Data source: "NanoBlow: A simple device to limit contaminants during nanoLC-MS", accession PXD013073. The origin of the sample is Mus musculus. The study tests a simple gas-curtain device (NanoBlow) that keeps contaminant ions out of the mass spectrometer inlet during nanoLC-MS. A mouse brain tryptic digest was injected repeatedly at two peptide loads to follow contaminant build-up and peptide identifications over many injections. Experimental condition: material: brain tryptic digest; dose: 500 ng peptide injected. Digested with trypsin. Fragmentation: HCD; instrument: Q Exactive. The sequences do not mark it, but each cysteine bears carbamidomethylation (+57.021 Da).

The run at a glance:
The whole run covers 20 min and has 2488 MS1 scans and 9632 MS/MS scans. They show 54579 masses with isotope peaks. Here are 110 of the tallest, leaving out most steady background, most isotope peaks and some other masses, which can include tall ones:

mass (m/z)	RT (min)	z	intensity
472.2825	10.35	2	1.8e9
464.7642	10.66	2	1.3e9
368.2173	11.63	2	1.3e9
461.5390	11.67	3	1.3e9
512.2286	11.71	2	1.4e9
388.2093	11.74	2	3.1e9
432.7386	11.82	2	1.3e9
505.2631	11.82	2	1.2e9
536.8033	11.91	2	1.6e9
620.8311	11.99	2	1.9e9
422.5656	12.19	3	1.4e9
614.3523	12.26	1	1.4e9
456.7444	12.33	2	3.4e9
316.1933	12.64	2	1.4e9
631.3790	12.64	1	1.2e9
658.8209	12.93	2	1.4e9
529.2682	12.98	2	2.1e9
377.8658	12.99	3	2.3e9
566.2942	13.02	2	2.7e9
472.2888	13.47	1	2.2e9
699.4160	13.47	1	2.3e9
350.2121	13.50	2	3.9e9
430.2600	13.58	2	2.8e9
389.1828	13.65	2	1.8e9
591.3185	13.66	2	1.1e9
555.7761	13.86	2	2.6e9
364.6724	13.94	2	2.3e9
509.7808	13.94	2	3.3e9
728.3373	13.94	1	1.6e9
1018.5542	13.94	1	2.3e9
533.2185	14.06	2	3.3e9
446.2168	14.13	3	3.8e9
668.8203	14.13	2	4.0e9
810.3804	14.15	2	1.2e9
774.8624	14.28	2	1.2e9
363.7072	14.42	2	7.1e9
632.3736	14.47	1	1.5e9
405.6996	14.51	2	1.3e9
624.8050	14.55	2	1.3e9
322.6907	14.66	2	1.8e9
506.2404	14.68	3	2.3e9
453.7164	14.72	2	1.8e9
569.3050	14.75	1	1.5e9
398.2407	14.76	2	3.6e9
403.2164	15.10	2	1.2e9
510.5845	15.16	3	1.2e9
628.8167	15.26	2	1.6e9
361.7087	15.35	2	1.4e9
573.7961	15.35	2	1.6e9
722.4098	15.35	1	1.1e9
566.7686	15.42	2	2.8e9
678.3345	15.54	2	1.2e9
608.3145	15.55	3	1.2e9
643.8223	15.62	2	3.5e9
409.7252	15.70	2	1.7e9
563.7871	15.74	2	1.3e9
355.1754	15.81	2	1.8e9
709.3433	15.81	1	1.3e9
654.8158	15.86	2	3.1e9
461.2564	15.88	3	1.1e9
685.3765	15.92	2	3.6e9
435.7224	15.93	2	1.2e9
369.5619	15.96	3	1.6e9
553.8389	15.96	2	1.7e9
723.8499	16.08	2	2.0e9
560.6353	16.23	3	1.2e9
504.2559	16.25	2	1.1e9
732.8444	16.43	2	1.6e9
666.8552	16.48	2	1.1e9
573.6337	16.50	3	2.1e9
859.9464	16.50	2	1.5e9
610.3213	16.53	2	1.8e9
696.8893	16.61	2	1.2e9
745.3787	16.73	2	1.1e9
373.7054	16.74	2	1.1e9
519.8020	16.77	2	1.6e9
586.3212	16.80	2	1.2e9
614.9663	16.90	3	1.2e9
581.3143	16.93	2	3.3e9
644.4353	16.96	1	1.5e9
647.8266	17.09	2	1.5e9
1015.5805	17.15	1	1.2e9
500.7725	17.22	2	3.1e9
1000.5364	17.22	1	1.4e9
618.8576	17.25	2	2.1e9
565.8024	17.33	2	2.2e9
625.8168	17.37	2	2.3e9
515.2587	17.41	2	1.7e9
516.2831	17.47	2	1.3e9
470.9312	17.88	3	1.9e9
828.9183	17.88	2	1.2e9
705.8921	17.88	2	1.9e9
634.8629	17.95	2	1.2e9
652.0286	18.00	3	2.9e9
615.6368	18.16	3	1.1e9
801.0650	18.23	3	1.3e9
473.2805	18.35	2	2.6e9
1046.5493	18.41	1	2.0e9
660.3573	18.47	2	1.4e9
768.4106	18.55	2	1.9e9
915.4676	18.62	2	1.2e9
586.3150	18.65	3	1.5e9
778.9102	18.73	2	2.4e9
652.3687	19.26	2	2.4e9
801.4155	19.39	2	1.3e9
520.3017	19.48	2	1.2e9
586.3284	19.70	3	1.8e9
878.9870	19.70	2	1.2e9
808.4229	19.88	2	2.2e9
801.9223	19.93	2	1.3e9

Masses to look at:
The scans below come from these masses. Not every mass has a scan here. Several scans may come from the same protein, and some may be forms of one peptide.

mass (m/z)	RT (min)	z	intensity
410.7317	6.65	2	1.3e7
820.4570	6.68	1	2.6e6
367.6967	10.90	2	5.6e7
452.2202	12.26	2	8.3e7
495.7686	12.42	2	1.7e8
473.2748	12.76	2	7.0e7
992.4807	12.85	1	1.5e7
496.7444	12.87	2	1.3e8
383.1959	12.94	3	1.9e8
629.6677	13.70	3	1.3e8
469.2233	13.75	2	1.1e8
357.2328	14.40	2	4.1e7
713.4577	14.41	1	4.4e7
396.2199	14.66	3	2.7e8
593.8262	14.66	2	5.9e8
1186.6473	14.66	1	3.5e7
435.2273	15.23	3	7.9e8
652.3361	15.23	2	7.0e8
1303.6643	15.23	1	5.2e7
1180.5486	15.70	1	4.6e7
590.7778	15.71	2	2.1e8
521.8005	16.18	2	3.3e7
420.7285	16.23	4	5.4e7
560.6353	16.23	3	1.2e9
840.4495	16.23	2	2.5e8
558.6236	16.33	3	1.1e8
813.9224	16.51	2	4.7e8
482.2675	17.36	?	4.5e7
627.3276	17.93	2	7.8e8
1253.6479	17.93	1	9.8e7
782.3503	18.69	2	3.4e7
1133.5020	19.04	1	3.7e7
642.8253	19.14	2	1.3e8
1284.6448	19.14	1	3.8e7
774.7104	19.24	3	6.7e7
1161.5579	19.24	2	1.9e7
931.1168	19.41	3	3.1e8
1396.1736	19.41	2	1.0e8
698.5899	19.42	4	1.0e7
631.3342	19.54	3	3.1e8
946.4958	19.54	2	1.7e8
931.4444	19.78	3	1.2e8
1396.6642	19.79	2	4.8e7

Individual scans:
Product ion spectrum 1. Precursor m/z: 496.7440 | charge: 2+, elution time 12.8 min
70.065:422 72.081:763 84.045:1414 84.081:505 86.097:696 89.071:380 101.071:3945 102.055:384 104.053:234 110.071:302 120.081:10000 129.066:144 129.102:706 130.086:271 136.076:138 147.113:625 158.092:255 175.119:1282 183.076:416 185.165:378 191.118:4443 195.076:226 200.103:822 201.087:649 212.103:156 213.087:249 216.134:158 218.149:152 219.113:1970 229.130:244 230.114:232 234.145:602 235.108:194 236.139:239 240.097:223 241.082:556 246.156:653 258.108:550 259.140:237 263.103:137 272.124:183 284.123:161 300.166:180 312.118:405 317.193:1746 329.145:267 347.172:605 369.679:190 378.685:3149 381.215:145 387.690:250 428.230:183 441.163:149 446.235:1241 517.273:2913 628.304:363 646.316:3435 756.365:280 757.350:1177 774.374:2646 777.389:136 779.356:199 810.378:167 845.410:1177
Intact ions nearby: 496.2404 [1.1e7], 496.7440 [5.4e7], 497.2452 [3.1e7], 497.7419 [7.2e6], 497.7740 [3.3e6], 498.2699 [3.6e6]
Candidate peptides: {"FAQEAEAAR": 0.99}
From: Neurofilament heavy polypeptide (Nefh, P19246)
Assigned peaks: y1 at 175.12, y2 at 246.16, y3 at 317.19, y4 at 446.24, y5 at 517.27, y5^2 at 259.14, y6 at 646.32, y7 at 774.37, y7^2 at 387.69, y8 at 845.41, b2 at 219.11, b3 at 347.17, y1-NH3 at 158.09, y2-NH3 at 229.13, y3-NH3 at 300.17, y6-H2O at 628.30, y7-H2O at 756.37, y7-NH3 at 757.35, y7-H2O^2 at 378.69, a2 at 191.12, EA-H2O internal at 183.08, AQ internal at 200.10, EA internal at 201.09, QE-CO internal at 230.11, QE-H2O internal at 240.10, QE internal at 258.11, AEA internal at 272.12, AQE internal at 329.15, Imm-E-H2O at 84.05, Imm-Q at 101.07, Imm-E at 102.06, Imm-F at 120.08

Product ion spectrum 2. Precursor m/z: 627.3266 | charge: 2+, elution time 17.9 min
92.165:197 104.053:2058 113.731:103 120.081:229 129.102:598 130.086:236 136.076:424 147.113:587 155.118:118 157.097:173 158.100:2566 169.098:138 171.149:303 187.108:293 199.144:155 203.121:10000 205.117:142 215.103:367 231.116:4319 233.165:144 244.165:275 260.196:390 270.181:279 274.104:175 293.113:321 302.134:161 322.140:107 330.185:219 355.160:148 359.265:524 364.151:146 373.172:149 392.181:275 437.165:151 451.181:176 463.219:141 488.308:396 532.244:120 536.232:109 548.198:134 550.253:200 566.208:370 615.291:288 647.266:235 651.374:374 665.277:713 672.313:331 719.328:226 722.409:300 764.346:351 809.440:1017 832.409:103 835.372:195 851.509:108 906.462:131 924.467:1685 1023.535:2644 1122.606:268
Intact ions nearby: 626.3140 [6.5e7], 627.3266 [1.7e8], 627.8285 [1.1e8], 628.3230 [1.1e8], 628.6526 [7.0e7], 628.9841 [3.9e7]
Candidate peptides: {"MVVDSAYEVIK": 0.99}
From: L-lactate dehydrogenase B chain (Ldhb, P16125)
Assigned peaks: y1 at 147.11, y2 at 260.20, y3 at 359.27, y4 at 488.31, y5 at 651.37, y6 at 722.41, y7 at 809.44, y8 at 924.47, y9 at 1023.54, y10 at 1122.61, b2 at 231.12, b3 at 330.19, b5 at 532.24, y1-H2O at 129.10, y1-NH3 at 130.09, y8-H2O at 906.46, a2 at 203.12, VV-CO internal at 171.15, VD-CO internal at 187.11, VV internal at 199.14, VD internal at 215.10, DSA internal at 274.10, YE internal at 293.11, VDS internal at 302.13, SAY internal at 322.14, AYE internal at 364.15, VDSA internal at 373.17, YEV internal at 392.18, DSAY internal at 437.17, SAYE internal at 451.18, AYEV internal at 463.22, Imm-M at 104.05, Imm-Y at 136.08

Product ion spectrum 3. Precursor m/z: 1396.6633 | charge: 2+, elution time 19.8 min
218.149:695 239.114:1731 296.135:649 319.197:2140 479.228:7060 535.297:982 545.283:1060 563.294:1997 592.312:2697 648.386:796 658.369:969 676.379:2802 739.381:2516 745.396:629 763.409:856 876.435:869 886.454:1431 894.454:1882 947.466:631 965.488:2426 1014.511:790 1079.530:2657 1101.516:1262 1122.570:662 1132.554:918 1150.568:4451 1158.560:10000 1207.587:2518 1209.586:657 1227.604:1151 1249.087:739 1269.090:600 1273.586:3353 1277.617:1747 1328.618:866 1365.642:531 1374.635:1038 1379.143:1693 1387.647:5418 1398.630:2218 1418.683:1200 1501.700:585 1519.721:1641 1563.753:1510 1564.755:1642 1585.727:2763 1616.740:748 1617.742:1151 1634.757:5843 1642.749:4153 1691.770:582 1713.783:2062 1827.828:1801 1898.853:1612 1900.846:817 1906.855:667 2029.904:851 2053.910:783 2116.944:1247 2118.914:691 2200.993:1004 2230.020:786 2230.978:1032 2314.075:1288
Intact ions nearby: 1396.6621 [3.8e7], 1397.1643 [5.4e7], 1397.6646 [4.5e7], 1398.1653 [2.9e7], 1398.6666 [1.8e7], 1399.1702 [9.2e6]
Candidate peptides: {"HTGPGILSMANAGPNTN(deam)GSQFFICTAK": 0.99}
From: Peptidyl-prolyl cis-trans isomerase A (Ppia, P17742)
Assigned peaks: y2 at 218.15, y3 at 319.20, y4 at 479.23, y5 at 592.31, y6 at 739.38, y7 at 886.45, y8 at 1014.51, y10 at 1158.56, y11 at 1273.59, y12 at 1374.64, y14 at 1585.73, y15 at 1642.75, y16 at 1713.78, y17 at 1827.83, y18 at 1898.85, y19 at 2029.90, y20 at 2116.94, y21 at 2230.02, y24^2 at 1249.09, y25^2 at 1277.62, b2 at 239.11, b3 at 296.14, b6 at 563.29, b7 at 676.38, b8 at 763.41, b9 at 894.45, b10 at 965.49, b11 at 1079.53, b12 at 1150.57, b13 at 1207.59, b15 at 1418.68, b16 at 1519.72, b17 at 1634.76, b18 at 1691.77, b20 at 1906.86, b22 at 2200.99, b23 at 2314.08, y25-NH3^2 at 1269.09, b6-H2O at 545.28, b7-H2O at 658.37, b8-H2O at 745.40, b9-H2O at 876.44, b10-H2O at 947.47, b12-H2O at 1132.55, b17-H2O at 1616.74, b17-NH3 at 1617.74, a6 at 535.30, a7 at 648.39, a12 at 1122.57, parent-H2O^2 at 1387.65

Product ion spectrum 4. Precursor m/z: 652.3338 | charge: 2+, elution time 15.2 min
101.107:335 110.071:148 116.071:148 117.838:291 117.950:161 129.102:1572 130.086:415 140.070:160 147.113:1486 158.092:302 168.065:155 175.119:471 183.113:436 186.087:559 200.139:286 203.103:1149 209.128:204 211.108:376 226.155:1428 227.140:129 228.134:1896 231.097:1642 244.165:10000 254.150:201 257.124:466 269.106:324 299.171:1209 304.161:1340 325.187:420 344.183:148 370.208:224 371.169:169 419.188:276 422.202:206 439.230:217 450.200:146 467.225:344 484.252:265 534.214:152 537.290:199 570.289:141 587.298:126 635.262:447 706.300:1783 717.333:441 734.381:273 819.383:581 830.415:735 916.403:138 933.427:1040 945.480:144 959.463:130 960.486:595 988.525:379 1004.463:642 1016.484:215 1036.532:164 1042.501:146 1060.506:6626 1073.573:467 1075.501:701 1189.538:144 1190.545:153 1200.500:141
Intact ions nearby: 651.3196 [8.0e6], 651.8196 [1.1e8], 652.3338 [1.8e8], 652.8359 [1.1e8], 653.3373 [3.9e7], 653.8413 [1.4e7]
Candidate peptides: {"TEISFRPNDPK": 0.90}
From: Sodium/potassium-transporting ATPase subunit beta-1 (Atp1b1, P14094)
Assigned peaks: y1 at 147.11, y2 at 244.17, y5 at 570.29, y8 at 960.49, y9 at 1073.57, y9^2 at 537.29, b2 at 231.10, b3 at 344.18, b6 at 734.38, b8 at 945.48, b9 at 1060.51, y1-H2O at 129.10, y1-NH3 at 130.09, y2-H2O at 226.16, y2-NH3 at 227.14, b9-H2O at 1042.50, a2 at 203.10, Imm-K at 101.11

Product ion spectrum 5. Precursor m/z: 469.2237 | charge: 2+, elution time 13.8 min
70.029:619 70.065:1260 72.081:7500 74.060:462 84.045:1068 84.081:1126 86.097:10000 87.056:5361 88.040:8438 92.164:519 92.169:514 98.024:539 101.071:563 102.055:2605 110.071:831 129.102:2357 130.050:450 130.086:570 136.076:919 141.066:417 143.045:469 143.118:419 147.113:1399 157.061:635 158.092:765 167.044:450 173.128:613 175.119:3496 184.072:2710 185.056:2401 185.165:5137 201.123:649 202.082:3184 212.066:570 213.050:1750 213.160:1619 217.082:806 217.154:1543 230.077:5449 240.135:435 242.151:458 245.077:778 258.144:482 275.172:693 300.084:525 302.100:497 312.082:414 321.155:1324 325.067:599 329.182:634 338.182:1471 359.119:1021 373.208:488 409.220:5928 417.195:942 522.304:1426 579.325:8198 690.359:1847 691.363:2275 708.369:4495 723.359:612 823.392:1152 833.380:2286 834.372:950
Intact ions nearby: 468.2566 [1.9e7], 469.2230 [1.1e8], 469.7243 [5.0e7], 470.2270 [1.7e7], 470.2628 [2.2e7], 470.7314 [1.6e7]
Candidate peptides: {"NDEGIAYR": 0.99}
From: Peroxiredoxin-2 (Prdx2, Q61171)
Assigned peaks: y1 at 175.12, y2 at 338.18, y3 at 409.22, y4 at 522.30, y5 at 579.33, y6 at 708.37, y7 at 823.39, b2 at 230.08, b3 at 359.12, y1-NH3 at 158.09, y2-NH3 at 321.16, y6-H2O at 690.36, b2-H2O at 212.07, b2-NH3 at 213.05, a1 at 87.06, a2 at 202.08, DE-CO internal at 217.08, GIA internal at 242.15, DE internal at 245.08, DEG internal at 302.10, Imm-E-H2O at 84.05, Imm-L/I at 86.10, Imm-D at 88.04, Imm-E at 102.06, Imm-Y at 136.08

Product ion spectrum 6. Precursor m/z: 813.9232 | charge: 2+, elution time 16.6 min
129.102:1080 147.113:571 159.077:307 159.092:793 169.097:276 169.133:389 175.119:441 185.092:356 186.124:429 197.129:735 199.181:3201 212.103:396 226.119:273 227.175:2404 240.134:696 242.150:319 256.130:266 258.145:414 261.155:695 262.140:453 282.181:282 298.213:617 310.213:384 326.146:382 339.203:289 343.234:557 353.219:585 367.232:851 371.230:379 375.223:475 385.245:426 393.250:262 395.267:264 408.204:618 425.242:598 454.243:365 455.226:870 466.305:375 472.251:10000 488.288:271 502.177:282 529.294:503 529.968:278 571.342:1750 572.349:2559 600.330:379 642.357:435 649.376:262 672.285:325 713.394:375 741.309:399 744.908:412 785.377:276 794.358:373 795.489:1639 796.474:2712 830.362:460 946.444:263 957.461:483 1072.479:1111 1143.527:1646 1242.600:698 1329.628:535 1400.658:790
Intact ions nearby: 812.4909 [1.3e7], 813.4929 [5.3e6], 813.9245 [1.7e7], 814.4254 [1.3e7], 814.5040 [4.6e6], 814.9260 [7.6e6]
Candidate peptides: {"LIASVADDEAAVPNNK": 0.99}
From: L-lactate dehydrogenase B chain (Ldhb, P16125)
Assigned peaks: y1 at 147.11, y2 at 261.16, y4 at 472.25, y6 at 642.36, y7 at 713.39, y9 at 957.46, y11 at 1143.53, y12 at 1242.60, y13 at 1329.63, y14 at 1400.66, b2 at 227.18, b3 at 298.21, b4 at 385.25, y1-H2O at 129.10, y4-H2O at 454.24, y4-NH3 at 455.23, b4-H2O at 367.23, b5-H2O at 466.31, a2 at 199.18, AS internal at 159.08, VP-CO internal at 169.13, VP internal at 197.13, PN internal at 212.10, ASV-H2O internal at 240.13, AAV internal at 242.15, ASV internal at 258.15, PNN internal at 326.15, AAVP internal at 339.20, IASV internal at 371.23

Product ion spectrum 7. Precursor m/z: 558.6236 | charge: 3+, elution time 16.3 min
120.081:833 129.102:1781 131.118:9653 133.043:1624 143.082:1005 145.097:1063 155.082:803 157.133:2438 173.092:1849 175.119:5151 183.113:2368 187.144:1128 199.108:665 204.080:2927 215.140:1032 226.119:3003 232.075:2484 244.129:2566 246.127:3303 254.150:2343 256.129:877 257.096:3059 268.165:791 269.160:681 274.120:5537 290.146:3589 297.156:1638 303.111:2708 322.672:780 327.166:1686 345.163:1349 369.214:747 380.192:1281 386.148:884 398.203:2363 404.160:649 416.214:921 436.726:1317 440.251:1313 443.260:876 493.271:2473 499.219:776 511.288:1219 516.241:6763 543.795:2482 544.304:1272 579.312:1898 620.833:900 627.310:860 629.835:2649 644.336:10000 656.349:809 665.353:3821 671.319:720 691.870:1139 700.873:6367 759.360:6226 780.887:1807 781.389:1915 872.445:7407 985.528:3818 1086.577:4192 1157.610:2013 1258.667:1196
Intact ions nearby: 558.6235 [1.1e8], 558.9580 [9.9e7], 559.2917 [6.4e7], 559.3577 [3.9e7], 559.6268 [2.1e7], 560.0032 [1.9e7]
Candidate peptides: {"LCAATATILDKPEDR": 0.99}
From: D-dopachrome decarboxylase (Ddt, O35215)
Assigned peaks: y1 at 175.12, y2 at 290.15, y4 at 516.24, y5 at 644.34, y5^2 at 322.67, y6 at 759.36, y7 at 872.45, y7^2 at 436.73, y8 at 985.53, y8^2 at 493.27, y9 at 1086.58, y9^2 at 543.80, y10 at 1157.61, y10^2 at 579.31, y11 at 1258.67, y11^2 at 629.84, y12^2 at 665.35, y13^2 at 700.87, y14^2 at 780.89, b2 at 274.12, b3 at 345.16, y4-NH3 at 499.22, y5-NH3 at 627.31, y11-H2O^2 at 620.83, y12-H2O^2 at 656.35, y13-H2O^2 at 691.87, b7-H2O at 671.32, a2 at 246.13, AA internal at 143.08, AT-CO internal at 145.10, AT-H2O internal at 155.08, AT internal at 173.09, TI-CO internal at 187.14, CA-CO internal at 204.08, TI internal at 215.14, CA internal at 232.08, DK internal at 244.13, CAA internal at 303.11, CAAT internal at 404.16, Imm-C(cam) at 133.04, y14^2 iso1 at 781.39

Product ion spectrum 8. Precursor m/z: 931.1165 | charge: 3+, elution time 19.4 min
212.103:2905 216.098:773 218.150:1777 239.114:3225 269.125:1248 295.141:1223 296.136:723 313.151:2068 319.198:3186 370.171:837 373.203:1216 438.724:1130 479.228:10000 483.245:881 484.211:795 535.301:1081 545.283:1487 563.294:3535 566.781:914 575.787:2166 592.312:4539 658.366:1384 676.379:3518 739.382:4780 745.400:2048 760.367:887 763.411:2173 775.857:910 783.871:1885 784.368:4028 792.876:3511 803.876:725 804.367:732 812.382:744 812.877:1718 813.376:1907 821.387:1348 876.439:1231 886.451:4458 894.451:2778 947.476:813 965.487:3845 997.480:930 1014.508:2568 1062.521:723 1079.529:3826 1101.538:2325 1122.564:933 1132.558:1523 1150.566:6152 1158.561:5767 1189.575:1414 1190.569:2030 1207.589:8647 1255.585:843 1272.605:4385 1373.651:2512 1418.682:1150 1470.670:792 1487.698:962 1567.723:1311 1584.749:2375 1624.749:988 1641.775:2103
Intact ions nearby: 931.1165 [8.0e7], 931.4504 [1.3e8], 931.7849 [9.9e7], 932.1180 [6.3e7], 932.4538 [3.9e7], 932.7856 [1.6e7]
Against scan 3, this peptide measures about 0.98 Da lighter. Shared peaks include scan 3's y2, y3, y4, y5, y6, y7, y8 and y10. Shifted by that mass: that scan's y11 to 1272.61, y12 to 1373.65, y14 to 1584.75, y15 to 1641.78.
Candidate peptides: {"HTGPGILSMANAGPNTNGSQFFICTAK": 0.99}
From: Peptidyl-prolyl cis-trans isomerase A (Ppia, P17742)
Assigned peaks: y2 at 218.15, y3 at 319.20, y4 at 479.23, y5 at 592.31, y6 at 739.38, y7 at 886.45, y8 at 1014.51, y9 at 1101.54, y10 at 1158.56, y11 at 1272.61, y12 at 1373.65, y13 at 1487.70, y14 at 1584.75, y14^2 at 792.88, y15 at 1641.78, y15^2 at 821.39, b2 at 239.11, b3 at 296.14, b6 at 563.29, b7 at 676.38, b8 at 763.41, b9 at 894.45, b10 at 965.49, b10^2 at 483.25, b11 at 1079.53, b12 at 1150.57, b12^2 at 575.79, b13 at 1207.59, b15 at 1418.68, b16^2 at 760.37, y8-NH3 at 997.48, y11-NH3 at 1255.59, y13-NH3 at 1470.67, y14-NH3 at 1567.72, y14-H2O^2 at 783.87, y14-NH3^2 at 784.37, y15-NH3 at 1624.75, y15-H2O^2 at 812.38, y15-NH3^2 at 812.88, b6-H2O at 545.28, b7-H2O at 658.37, b8-H2O at 745.40, b8-H2O^2 at 373.20, b9-H2O at 876.44, b9-H2O^2 at 438.72, b10-H2O at 947.48, b12-H2O at 1132.56, b12-H2O^2 at 566.78, b13-H2O at 1189.58, b13-NH3 at 1190.57, a6 at 535.30, PN internal at 212.10, NT internal at 216.10, GPN internal at 269.13, PNT-H2O internal at 295.14, PNT internal at 313.15, GPNT internal at 370.17, PNTNG internal at 484.21, y15-NH3^2 iso1 at 813.38

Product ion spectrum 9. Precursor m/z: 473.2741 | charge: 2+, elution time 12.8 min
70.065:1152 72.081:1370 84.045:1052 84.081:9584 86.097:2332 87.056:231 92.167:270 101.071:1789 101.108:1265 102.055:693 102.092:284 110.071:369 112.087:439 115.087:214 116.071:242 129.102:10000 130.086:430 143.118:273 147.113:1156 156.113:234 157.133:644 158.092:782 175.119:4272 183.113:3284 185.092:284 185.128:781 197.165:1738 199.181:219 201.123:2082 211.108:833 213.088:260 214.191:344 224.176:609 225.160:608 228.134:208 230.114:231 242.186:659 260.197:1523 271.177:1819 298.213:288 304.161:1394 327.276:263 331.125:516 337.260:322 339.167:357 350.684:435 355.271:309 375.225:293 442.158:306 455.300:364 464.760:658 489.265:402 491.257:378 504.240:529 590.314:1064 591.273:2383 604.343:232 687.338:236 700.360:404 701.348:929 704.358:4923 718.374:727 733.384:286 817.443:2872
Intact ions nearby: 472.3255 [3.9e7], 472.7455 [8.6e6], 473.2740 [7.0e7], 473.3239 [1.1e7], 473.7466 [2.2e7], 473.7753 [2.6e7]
Candidate peptides: {"KLLSAEER": 0.99}
From: Septin-5 (Septin5, Q9Z2Q6)
Assigned peaks: y1 at 175.12, y2 at 304.16, y4 at 504.24, y5 at 591.27, y6 at 704.36, y7 at 817.44, b2 at 242.19, b3 at 355.27, y1-NH3 at 158.09, y6-NH3 at 687.34, b2-H2O at 224.18, b2-NH3 at 225.16, b3-H2O at 337.26, a1 at 101.11, a2 at 214.19, a3 at 327.28, parent-NH3^2 at 464.76, Imm-E-H2O at 84.05, Imm-K-NH3 at 84.08, Imm-L/I at 86.10, Imm-E at 102.06, Imm-R-NH3 at 112.09

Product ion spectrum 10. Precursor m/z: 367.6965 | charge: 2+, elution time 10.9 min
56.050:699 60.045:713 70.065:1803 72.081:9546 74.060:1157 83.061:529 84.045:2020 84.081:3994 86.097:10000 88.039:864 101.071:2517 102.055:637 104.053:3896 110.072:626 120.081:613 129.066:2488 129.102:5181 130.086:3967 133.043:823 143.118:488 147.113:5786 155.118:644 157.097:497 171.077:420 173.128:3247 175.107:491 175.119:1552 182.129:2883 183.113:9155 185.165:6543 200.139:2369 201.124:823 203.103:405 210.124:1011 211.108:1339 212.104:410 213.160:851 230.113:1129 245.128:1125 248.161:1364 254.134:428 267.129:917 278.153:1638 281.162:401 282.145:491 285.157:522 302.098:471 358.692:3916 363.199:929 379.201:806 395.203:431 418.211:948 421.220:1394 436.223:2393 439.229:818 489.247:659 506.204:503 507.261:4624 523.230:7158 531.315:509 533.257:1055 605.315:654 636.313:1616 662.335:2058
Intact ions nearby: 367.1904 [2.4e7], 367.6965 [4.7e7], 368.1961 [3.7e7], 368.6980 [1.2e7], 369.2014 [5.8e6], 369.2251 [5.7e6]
Candidate peptides: {"QVAGTMK": 0.99}
From: ATP synthase F(1) complex subunit alpha, mitochondrial (Atp5f1a, Q03265)
Assigned peaks: y1 at 147.11, y2 at 278.15, y3 at 379.20, y4 at 436.22, y5 at 507.26, y5^2 at 254.13, y1-H2O at 129.10, y1-NH3 at 130.09, y4-H2O at 418.21, y5-H2O at 489.25, y5-H2O^2 at 245.13, b2-H2O at 210.12, b2-NH3 at 211.11, b3-H2O at 281.16, b3-NH3 at 282.15, b5-H2O at 439.23, a1 at 101.07, a2 at 200.14, parent-H2O^2 at 358.69, AGT-H2O internal at 212.10, AGT internal at 230.11, Imm-V at 72.08, Imm-T at 74.06, Imm-Q-NH3 at 84.05, Imm-K-NH3 at 84.08, Imm-M at 104.05

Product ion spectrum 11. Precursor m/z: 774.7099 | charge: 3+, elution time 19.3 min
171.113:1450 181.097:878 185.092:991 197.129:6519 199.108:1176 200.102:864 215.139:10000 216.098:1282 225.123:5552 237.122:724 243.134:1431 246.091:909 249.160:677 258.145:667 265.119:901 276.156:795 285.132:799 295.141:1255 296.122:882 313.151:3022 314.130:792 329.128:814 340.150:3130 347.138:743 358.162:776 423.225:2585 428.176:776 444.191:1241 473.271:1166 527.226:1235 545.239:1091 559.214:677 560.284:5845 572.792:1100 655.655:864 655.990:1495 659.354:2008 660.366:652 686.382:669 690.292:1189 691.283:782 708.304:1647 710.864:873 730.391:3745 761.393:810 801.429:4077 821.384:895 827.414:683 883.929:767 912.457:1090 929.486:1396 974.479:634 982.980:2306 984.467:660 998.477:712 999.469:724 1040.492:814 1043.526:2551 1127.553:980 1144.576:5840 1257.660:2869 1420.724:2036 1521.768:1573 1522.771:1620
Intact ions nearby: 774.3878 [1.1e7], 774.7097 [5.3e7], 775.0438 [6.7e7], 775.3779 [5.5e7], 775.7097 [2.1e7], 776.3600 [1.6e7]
Candidate peptides: {"ELDPTNMTYITNQAAVHFEK": 0.99}
From: Stress-induced-phosphoprotein 1 (Stip1, Q60864)
Assigned peaks: y2 at 276.16, y3 at 423.23, y4 at 560.28, y5 at 659.35, y6 at 730.39, y7 at 801.43, y8 at 929.49, y9 at 1043.53, y10 at 1144.58, y10^2 at 572.79, y11 at 1257.66, y12 at 1420.72, y12^2 at 710.86, y13 at 1521.77, y13^2 at 761.39, y15^2 at 883.93, y17^2 at 982.98, y17^3 at 655.66, y18^2 at 1040.49, b2 at 243.13, b3 at 358.16, y2-H2O at 258.15, y8-NH3 at 912.46, y10-NH3 at 1127.55, y17-NH3^2 at 974.48, b2-H2O at 225.12, b3-H2O at 340.15, a2 at 215.14, AV internal at 171.11, PT-H2O internal at 181.10, PT internal at 199.11, QA internal at 200.10, TN internal at 216.10, TY-CO internal at 237.12, NM internal at 246.09, TY internal at 265.12, PTN-H2O internal at 295.14, PTN internal at 313.15, TNM-H2O internal at 329.13, TNM internal at 347.14, DPTN internal at 428.18, PTNM internal at 444.19, PTNMT internal at 545.24, PTNMTY internal at 708.30, y17^3 iso1 at 655.99, y13 iso1 at 1522.77

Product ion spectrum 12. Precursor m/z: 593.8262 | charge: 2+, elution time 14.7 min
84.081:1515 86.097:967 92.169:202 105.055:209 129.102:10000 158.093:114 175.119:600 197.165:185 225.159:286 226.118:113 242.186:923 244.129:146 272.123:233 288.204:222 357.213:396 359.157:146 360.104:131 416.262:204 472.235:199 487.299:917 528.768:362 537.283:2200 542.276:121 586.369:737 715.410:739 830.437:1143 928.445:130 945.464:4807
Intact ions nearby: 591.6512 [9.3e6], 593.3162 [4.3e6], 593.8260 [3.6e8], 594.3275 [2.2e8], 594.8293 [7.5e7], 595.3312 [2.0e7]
Candidate peptides: {"LKDDEVAQLR": 0.99}
From: L-lactate dehydrogenase B chain (Ldhb, P16125)
Assigned peaks: y1 at 175.12, y2 at 288.20, y3 at 416.26, y4 at 487.30, y5 at 586.37, y6 at 715.41, y7 at 830.44, y8 at 945.46, y9^2 at 537.28, b2 at 242.19, b3 at 357.21, b4 at 472.24, y1-NH3 at 158.09, y8-NH3 at 928.45, y9-NH3^2 at 528.77, b2-NH3 at 225.16, KD internal at 244.13, KDD internal at 359.16, DDE internal at 360.10, Imm-K-NH3 at 84.08, Imm-L/I at 86.10

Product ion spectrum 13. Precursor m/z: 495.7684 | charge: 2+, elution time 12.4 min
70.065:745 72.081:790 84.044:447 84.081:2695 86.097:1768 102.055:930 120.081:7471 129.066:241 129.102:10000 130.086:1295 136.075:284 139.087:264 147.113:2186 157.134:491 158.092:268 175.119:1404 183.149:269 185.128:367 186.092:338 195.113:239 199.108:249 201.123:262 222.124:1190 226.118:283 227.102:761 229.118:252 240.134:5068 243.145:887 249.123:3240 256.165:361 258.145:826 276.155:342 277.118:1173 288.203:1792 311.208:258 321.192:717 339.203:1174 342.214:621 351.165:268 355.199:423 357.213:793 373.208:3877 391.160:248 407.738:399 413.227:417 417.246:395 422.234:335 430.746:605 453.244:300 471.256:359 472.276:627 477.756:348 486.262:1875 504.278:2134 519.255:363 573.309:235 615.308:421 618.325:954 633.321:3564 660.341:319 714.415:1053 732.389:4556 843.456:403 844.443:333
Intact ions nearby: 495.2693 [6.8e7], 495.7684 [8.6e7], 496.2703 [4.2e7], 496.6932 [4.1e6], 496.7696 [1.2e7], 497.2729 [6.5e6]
Candidate peptides: {"FENKVPEK": 0.98}
From: Cytochrome c oxidase subunit 7A2, mitochondrial (Cox7a2, P48771)
Assigned peaks: y1 at 147.11, y2 at 276.16, y3 at 373.21, y4 at 472.28, y6 at 714.42, y7 at 843.46, y7^2 at 422.23, b2 at 277.12, b3 at 391.16, b4 at 519.26, b5 at 618.33, y1-H2O at 129.10, y1-NH3 at 130.09, y2-H2O at 258.15, y3-H2O at 355.20, y7-H2O^2 at 413.23, a2 at 249.12, NKV internal at 342.21, ENKV internal at 471.26, Imm-P at 70.07, Imm-V at 72.08, Imm-E-H2O at 84.04, Imm-K-NH3 at 84.08, Imm-E at 102.06, Imm-F at 120.08
Further peaks fit a co-eluting peptide: EKVESELR/2 at m/z 495.27, with y1 at 175.12, y2 at 288.20, b3 at 357.21, y3 at 417.25, y4 at 504.28, y5 at 633.32, y6 at 732.39

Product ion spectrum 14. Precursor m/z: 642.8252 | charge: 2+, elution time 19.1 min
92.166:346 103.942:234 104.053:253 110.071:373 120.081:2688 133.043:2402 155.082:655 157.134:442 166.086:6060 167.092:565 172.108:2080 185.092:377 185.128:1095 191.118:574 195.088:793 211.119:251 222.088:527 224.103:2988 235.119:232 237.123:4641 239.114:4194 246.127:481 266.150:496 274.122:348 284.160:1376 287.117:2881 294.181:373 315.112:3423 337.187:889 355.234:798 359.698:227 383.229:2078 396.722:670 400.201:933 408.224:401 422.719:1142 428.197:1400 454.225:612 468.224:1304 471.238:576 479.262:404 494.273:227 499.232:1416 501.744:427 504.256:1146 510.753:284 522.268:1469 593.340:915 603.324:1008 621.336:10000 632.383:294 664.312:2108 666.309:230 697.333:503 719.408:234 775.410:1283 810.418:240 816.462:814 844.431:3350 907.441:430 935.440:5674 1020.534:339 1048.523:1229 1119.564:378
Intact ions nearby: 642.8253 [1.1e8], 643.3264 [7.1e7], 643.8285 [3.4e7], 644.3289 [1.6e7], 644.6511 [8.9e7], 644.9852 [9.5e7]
Candidate peptides: {"THPSVVPGCIAF": 0.99}
From: Vesicle-fusing ATPase (Nsf, P46460)
Assigned peaks: y1 at 166.09, y2 at 237.12, y6 at 664.31, b2 at 239.11, b5 at 522.27, b6 at 621.34, b7^2 at 359.70, b8 at 775.41, b9 at 935.44, b9^2 at 468.22, b10 at 1048.52, b11 at 1119.56, b5-H2O at 504.26, b6-H2O at 603.32, a2 at 211.12, a5 at 494.27, a6 at 593.34, a9 at 907.44, a10 at 1020.53, PG internal at 155.08, IA-CO internal at 157.13, PS internal at 185.09, IA internal at 185.13, HP internal at 235.12, CI-CO internal at 246.13, PSV-H2O internal at 266.15, CI internal at 274.12, PSV internal at 284.16, PGC internal at 315.11, PSVV internal at 383.23, PGCI internal at 428.20, PGCIA internal at 499.23, Imm-H at 110.07, Imm-F at 120.08, Imm-C(cam) at 133.04, y1 iso1 at 167.09

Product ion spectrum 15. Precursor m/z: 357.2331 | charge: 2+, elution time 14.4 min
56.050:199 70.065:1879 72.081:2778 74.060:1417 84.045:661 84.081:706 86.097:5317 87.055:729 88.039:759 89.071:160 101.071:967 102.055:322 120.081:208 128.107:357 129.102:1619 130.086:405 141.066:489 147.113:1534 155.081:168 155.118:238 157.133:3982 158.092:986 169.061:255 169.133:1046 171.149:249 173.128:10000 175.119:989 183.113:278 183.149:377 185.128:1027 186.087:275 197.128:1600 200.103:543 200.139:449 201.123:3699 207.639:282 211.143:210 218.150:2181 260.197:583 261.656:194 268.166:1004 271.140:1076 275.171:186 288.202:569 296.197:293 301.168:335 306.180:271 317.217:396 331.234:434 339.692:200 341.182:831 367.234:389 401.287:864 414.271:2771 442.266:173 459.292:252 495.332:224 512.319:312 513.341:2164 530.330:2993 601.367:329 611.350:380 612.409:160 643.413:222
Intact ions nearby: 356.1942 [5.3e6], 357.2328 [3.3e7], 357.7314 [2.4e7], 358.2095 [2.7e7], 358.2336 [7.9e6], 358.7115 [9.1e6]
Candidate peptides: {"TVVPVAK": 0.99}
From: Ketimine reductase mu-crystallin (Crym, O54983)
Assigned peaks: y1 at 147.11, y2 at 218.15, y3 at 317.22, y4 at 414.27, y4^2 at 207.64, y5 at 513.34, y6 at 612.41, b2 at 201.12, y1-H2O at 129.10, y1-NH3 at 130.09, y2-H2O at 200.14, b2-H2O at 183.11, a1 at 74.06, a2 at 173.13, VP-CO internal at 169.13, VP internal at 197.13, PVA internal at 268.17, VVP internal at 296.20, VPVA internal at 367.23, Imm-P at 70.07, Imm-V at 72.08, Imm-K-NH3 at 84.08

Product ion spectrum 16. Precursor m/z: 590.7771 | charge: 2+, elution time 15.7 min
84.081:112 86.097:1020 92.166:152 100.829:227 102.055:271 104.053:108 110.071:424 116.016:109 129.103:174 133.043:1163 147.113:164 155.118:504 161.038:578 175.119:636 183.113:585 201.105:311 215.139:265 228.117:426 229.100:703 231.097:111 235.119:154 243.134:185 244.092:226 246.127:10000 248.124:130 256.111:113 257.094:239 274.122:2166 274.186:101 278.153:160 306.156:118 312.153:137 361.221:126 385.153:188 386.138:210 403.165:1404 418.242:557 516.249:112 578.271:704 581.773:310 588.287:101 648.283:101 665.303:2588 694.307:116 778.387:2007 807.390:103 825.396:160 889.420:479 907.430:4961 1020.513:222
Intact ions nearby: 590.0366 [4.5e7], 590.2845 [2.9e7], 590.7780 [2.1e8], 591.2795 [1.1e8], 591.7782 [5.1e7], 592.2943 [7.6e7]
Candidate peptides: {"CIELSCGSVR": 0.99}
From: Sodium/potassium-transporting ATPase subunit alpha-2 (Atp1a2, Q6PIE5)
Assigned peaks: y1 at 175.12, y2 at 274.19, y3 at 361.22, y4 at 418.24, y5 at 578.27, y6 at 665.30, y7 at 778.39, y8 at 907.43, y9 at 1020.51, b2 at 274.12, b3 at 403.17, b4 at 516.25, y6-NH3 at 648.28, y8-H2O at 889.42, b2-H2O at 256.11, b3-H2O at 385.15, a1 at 133.04, a2 at 246.13, parent-H2O^2 at 581.77, IE-CO internal at 215.14, IE internal at 243.13, Imm-L/I at 86.10, Imm-E at 102.06

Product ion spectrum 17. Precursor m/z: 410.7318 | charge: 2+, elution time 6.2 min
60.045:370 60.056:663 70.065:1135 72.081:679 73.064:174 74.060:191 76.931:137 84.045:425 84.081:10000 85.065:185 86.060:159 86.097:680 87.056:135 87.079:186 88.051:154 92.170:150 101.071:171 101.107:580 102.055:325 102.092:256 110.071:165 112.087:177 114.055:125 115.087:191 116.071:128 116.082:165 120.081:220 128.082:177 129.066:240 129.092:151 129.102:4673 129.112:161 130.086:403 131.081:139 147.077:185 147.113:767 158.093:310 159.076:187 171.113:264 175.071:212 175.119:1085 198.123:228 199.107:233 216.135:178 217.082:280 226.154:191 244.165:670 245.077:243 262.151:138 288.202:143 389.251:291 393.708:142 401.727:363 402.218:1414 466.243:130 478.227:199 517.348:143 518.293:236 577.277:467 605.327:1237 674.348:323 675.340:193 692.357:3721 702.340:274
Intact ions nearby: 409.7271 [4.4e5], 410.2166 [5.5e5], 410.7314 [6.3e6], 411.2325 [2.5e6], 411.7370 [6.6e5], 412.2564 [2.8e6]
Candidate peptides: {"KSSETLR": 0.99}
From: 2',3'-cyclic-nucleotide 3'-phosphodiesterase (Cnp, P16330)
Assigned peaks: y1 at 175.12, y2 at 288.20, y3 at 389.25, y4 at 518.29, y5 at 605.33, y6 at 692.36, b2 at 216.14, y1-NH3 at 158.09, y6-H2O at 674.35, b2-H2O at 198.12, b2-NH3 at 199.11, a1 at 101.11, parent-H2O^2 at 401.73, parent-NH3^2 at 402.22, Imm-S at 60.05, Imm-T at 74.06, Imm-E-H2O at 84.05, Imm-K-NH3 at 84.08, Imm-L/I at 86.10, Imm-E at 102.06, Imm-R-NH3 at 112.09, Imm-R at 129.11

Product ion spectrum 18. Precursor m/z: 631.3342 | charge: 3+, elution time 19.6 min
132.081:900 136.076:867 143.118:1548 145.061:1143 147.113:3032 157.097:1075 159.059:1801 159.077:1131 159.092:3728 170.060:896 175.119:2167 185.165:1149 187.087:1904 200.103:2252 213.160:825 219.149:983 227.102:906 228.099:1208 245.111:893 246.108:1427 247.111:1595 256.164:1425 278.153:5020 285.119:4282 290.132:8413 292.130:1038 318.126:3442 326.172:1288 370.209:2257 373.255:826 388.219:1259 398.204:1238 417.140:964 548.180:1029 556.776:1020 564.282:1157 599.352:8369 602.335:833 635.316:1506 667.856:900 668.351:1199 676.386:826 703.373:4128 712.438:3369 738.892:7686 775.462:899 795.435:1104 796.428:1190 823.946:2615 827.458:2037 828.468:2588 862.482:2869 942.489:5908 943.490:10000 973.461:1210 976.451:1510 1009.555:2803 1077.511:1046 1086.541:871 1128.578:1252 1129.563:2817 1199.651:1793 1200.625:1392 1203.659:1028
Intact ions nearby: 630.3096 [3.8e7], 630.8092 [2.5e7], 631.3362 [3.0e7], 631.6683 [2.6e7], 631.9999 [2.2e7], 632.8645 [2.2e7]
Candidate peptides: {"SGTGIAAMSVMRPELIMK": 0.99}
From: V-type proton ATPase 16 kDa proteolipid subunit c (Atp6v0c, P63082)
Assigned peaks: y1 at 147.11, y2 at 278.15, y10 at 1203.66, y10^2 at 602.34, y11^2 at 667.86, y12^2 at 703.37, y13^2 at 738.89, y14^2 at 795.44, y15^2 at 823.95, b2 at 145.06, b3 at 246.11, b3-H2O at 228.10, b4-H2O at 285.12, b5-H2O at 398.20, IAA internal at 256.16

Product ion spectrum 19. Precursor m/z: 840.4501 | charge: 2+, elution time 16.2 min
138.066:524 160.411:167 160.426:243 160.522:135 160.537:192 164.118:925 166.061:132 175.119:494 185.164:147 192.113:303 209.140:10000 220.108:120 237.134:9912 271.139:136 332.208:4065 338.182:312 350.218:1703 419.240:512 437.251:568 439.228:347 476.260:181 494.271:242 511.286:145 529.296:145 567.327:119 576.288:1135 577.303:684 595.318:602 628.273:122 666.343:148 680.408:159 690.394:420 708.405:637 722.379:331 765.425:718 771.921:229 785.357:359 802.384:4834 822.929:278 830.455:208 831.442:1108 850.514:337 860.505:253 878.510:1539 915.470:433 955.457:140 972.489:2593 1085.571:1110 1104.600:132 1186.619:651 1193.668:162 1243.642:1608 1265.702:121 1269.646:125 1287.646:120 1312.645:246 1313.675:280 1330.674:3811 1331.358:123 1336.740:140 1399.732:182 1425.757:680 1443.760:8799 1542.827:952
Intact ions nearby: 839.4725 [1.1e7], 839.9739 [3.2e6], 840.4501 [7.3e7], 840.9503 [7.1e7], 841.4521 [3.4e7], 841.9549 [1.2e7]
Candidate peptides: {"HVLSGTLGIPEHTYR": 0.99}
From: Thy-1 membrane glycoprotein (Thy1, P01831)
Assigned peaks: y1 at 175.12, y2 at 338.18, y3 at 439.23, y4 at 576.29, y6 at 802.38, y7 at 915.47, y8 at 972.49, y9 at 1085.57, y10 at 1186.62, y11 at 1243.64, y12 at 1330.67, y13 at 1443.76, y13^2 at 722.38, y14 at 1542.83, y14^2 at 771.92, b2 at 237.13, b3 at 350.22, b4 at 437.25, b5 at 494.27, b6 at 595.32, b7 at 708.41, b8 at 765.43, b9 at 878.51, b11 at 1104.60, y6-NH3 at 785.36, y8-NH3 at 955.46, y13-H2O at 1425.76, b3-H2O at 332.21, b4-H2O at 419.24, b5-H2O at 476.26, b6-H2O at 577.30, b7-H2O at 690.39, b9-H2O at 860.51, a2 at 209.14, a6 at 567.33, a7 at 680.41, a9 at 850.51, parent-H2O^2 at 831.44, PEHTY internal at 628.27

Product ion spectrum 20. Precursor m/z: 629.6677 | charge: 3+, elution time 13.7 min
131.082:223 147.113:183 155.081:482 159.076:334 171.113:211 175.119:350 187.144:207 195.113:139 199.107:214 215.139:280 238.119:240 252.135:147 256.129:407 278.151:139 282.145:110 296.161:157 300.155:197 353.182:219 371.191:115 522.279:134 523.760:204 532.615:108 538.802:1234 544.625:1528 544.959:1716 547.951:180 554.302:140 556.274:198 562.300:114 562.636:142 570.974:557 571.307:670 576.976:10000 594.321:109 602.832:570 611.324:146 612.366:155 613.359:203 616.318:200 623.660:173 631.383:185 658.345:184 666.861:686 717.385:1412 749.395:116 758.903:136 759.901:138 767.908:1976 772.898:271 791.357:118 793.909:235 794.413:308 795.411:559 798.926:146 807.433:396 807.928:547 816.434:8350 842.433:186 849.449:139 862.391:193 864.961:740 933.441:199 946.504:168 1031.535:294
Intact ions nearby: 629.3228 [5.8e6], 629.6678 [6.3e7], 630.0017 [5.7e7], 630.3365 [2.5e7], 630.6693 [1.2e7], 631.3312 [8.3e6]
Candidate peptides: unknown

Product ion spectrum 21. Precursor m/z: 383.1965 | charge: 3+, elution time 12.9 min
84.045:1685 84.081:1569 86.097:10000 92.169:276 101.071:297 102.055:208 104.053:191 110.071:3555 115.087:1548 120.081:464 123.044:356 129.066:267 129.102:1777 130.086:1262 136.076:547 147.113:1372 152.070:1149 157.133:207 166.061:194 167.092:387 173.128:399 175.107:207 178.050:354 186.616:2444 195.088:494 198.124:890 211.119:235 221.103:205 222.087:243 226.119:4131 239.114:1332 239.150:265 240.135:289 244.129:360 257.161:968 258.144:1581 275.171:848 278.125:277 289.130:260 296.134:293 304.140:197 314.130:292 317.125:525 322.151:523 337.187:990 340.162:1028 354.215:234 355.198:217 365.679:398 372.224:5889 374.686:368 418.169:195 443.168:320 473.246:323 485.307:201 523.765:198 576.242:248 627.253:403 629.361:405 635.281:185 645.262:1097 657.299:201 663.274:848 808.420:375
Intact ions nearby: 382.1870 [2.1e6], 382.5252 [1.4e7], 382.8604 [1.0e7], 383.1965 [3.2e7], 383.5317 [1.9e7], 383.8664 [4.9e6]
Candidate peptides: no reliable match

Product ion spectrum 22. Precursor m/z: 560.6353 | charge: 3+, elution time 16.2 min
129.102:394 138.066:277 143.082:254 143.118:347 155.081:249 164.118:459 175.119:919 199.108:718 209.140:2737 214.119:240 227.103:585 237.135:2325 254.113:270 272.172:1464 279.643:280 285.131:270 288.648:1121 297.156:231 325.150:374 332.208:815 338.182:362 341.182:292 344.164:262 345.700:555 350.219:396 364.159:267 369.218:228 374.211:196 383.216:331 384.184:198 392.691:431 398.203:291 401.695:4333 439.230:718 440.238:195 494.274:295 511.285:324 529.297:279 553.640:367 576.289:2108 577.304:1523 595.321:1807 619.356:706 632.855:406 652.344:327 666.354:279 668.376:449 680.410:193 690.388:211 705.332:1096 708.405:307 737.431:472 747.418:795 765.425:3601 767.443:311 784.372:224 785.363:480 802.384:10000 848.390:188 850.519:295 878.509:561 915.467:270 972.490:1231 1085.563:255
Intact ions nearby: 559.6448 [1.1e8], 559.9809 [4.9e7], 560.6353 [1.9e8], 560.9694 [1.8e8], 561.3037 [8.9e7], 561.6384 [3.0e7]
Same neutral mass as scan 19, in a different charge state and at about the same time. Recurring here: scan 19's b9, y1, y2, y3, y4, y6, y7 and y8.
Candidate peptides: {"HVLSGTLGIPEHTYR": 0.99}
From: Thy-1 membrane glycoprotein (Thy1, P01831)
Assigned peaks: y1 at 175.12, y2 at 338.18, y3 at 439.23, y4 at 576.29, y4^2 at 288.65, y5 at 705.33, y6 at 802.38, y6^2 at 401.70, y7 at 915.47, y8 at 972.49, b2 at 237.14, b3 at 350.22, b5 at 494.27, b6 at 595.32, b7 at 708.41, b8 at 765.43, b8^2 at 383.22, b9 at 878.51, y4-H2O^2 at 279.64, y5-H2O^2 at 344.16, y6-H2O at 784.37, y6-NH3 at 785.36, y6-H2O^2 at 392.69, b3-H2O at 332.21, b6-H2O at 577.30, b7-H2O at 690.39, b7-H2O^2 at 345.70, b8-H2O at 747.42, b8-H2O^2 at 374.21, a2 at 209.14, a7 at 680.41, a8 at 737.43, a9 at 850.52, PE-CO internal at 199.11, PE internal at 227.10, PEH internal at 364.16

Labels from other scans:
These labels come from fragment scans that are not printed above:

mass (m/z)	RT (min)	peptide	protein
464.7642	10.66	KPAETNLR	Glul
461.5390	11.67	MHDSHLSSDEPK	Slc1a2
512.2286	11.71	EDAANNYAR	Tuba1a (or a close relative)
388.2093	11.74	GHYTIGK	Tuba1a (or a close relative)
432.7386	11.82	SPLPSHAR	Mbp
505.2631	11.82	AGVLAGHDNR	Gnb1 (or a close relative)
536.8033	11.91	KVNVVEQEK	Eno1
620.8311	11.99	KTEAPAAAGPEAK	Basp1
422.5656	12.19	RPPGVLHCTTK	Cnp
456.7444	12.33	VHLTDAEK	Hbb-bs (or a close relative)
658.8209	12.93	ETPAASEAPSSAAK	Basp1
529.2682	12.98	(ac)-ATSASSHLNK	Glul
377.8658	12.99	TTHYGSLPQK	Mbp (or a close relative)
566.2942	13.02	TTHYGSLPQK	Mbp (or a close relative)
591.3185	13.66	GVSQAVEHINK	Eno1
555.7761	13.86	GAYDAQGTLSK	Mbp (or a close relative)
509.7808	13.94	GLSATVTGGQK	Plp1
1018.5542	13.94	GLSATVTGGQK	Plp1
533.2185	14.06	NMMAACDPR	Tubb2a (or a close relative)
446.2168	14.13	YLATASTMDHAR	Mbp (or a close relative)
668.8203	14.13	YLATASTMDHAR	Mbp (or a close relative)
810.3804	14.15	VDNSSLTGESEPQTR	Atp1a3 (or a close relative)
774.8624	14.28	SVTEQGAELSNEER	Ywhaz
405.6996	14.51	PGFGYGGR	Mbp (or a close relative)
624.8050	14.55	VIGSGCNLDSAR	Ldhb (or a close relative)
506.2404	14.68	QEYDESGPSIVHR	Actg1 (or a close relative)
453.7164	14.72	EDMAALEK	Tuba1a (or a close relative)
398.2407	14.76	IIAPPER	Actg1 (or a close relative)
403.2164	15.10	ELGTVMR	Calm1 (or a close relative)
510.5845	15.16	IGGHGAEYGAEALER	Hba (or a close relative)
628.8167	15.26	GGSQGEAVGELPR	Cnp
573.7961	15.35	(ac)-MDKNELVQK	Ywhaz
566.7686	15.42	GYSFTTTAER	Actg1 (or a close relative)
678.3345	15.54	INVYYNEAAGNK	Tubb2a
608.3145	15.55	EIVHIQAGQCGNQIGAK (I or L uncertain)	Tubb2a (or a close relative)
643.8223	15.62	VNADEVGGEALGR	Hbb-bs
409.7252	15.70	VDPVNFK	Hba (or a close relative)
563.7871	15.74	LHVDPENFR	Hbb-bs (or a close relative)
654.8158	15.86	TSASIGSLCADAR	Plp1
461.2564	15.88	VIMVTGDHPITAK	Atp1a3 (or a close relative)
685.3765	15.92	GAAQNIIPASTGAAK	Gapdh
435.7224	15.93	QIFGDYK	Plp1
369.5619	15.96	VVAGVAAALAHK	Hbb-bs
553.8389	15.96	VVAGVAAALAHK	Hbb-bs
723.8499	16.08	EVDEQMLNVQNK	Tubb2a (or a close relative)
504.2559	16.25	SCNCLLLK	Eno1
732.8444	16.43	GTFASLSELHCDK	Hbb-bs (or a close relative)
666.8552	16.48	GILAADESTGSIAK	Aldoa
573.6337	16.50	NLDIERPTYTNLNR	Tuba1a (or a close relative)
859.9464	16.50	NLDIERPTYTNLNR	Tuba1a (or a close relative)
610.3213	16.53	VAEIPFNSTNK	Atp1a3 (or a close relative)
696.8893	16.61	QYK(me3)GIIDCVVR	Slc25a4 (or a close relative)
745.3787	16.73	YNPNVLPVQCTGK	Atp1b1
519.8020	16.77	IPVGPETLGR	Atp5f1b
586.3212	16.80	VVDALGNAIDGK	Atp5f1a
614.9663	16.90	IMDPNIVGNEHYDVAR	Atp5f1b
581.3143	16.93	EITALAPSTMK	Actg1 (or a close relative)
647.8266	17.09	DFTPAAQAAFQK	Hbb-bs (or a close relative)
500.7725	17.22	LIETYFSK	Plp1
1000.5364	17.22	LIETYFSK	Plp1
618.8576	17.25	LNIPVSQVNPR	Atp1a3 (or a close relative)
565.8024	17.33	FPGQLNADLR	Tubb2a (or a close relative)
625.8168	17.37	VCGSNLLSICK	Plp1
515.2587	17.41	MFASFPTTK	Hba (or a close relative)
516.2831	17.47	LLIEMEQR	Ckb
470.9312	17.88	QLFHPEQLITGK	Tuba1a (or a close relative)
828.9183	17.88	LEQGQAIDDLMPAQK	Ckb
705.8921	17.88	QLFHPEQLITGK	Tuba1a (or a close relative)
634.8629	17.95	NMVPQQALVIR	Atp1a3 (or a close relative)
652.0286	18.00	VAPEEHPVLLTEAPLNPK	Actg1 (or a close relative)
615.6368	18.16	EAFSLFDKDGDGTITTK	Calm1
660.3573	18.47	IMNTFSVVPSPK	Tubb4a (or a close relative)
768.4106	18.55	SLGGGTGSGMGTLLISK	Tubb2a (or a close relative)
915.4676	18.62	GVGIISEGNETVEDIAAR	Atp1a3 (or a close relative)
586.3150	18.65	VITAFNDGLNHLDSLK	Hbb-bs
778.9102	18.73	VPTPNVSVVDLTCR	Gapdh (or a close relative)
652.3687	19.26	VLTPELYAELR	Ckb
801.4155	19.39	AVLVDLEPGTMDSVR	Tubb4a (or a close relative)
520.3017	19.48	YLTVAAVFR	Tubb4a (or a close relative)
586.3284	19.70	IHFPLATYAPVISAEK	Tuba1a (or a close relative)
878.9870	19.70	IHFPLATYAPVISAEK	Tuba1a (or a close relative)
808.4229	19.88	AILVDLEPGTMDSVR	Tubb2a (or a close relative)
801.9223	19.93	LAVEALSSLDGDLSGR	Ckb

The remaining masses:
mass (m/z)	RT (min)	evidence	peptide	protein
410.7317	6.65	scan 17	KSSETLR	Cnp
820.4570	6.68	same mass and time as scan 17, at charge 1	KSSETLR	Cnp
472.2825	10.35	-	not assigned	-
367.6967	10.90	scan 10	QVAGTMK	Atp5f1a
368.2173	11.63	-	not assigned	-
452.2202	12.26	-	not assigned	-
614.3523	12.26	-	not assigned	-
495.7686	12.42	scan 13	FENKVPEK	Cox7a2
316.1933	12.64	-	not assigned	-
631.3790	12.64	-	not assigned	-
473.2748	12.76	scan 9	KLLSAEER	Septin5
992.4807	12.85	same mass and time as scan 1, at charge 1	FAQEAEAAR	Nefh
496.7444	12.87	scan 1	FAQEAEAAR	Nefh
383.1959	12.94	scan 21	not assigned	-
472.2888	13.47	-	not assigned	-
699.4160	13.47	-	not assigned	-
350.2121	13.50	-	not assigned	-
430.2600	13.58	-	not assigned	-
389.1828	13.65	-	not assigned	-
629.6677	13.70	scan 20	not assigned	-
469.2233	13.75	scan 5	NDEGIAYR	Prdx2
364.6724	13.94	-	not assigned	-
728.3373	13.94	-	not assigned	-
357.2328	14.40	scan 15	TVVPVAK	Crym
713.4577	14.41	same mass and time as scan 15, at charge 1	TVVPVAK	Crym
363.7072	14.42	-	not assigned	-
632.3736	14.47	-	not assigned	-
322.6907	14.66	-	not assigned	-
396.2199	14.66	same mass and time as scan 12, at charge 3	LKDDEVAQLR	Ldhb
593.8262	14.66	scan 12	LKDDEVAQLR	Ldhb
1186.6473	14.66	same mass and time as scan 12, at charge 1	LKDDEVAQLR	Ldhb
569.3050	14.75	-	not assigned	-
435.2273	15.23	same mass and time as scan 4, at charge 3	TEISFRPNDPK	Atp1b1
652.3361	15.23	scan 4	TEISFRPNDPK	Atp1b1
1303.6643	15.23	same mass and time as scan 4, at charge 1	TEISFRPNDPK	Atp1b1
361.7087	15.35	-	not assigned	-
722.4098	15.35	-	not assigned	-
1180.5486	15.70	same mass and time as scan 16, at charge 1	CIELSCGSVR	Atp1a2
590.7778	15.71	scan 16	CIELSCGSVR	Atp1a2
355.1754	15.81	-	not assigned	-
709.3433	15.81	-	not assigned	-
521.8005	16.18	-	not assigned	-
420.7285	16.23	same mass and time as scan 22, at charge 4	HVLSGTLGIPEHTYR	Thy1
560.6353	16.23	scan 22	HVLSGTLGIPEHTYR	Thy1
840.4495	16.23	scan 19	HVLSGTLGIPEHTYR	Thy1
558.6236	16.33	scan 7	LCAATATILDKPEDR	Ddt
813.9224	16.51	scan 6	LIASVADDEAAVPNNK	Ldhb
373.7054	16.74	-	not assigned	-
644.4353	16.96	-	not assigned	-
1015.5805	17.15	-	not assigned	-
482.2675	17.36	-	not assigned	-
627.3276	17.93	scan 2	MVVDSAYEVIK	Ldhb
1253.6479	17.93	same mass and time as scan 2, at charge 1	MVVDSAYEVIK	Ldhb
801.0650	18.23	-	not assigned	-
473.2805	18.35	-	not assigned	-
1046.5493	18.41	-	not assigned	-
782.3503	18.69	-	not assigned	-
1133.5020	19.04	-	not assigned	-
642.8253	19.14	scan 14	THPSVVPGCIAF	Nsf
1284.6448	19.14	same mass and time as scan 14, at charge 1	THPSVVPGCIAF	Nsf
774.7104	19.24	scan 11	ELDPTNMTYITNQAAVHFEK	Stip1
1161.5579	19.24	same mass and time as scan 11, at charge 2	ELDPTNMTYITNQAAVHFEK	Stip1
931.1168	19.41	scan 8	HTGPGILSMANAGPNTNGSQFFICTAK	Ppia
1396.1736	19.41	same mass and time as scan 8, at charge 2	HTGPGILSMANAGPNTNGSQFFICTAK	Ppia
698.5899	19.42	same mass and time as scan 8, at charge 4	HTGPGILSMANAGPNTNGSQFFICTAK	Ppia
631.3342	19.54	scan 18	SGTGIAAMSVMRPELIMK	Atp6v0c
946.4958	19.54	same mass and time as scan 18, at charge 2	SGTGIAAMSVMRPELIMK	Atp6v0c
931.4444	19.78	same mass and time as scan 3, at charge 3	HTGPGILSMANAGPNTN(deam)GSQFFICTAK	Ppia
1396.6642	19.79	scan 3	HTGPGILSMANAGPNTN(deam)GSQFFICTAK	Ppia

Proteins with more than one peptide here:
- Scans 2, 6 and 12: 3 peptides of L-lactate dehydrogenase B chain (Ldhb, P16125). These scans cover residues 8-23, 234-244 and 309-318 of its 334 residues.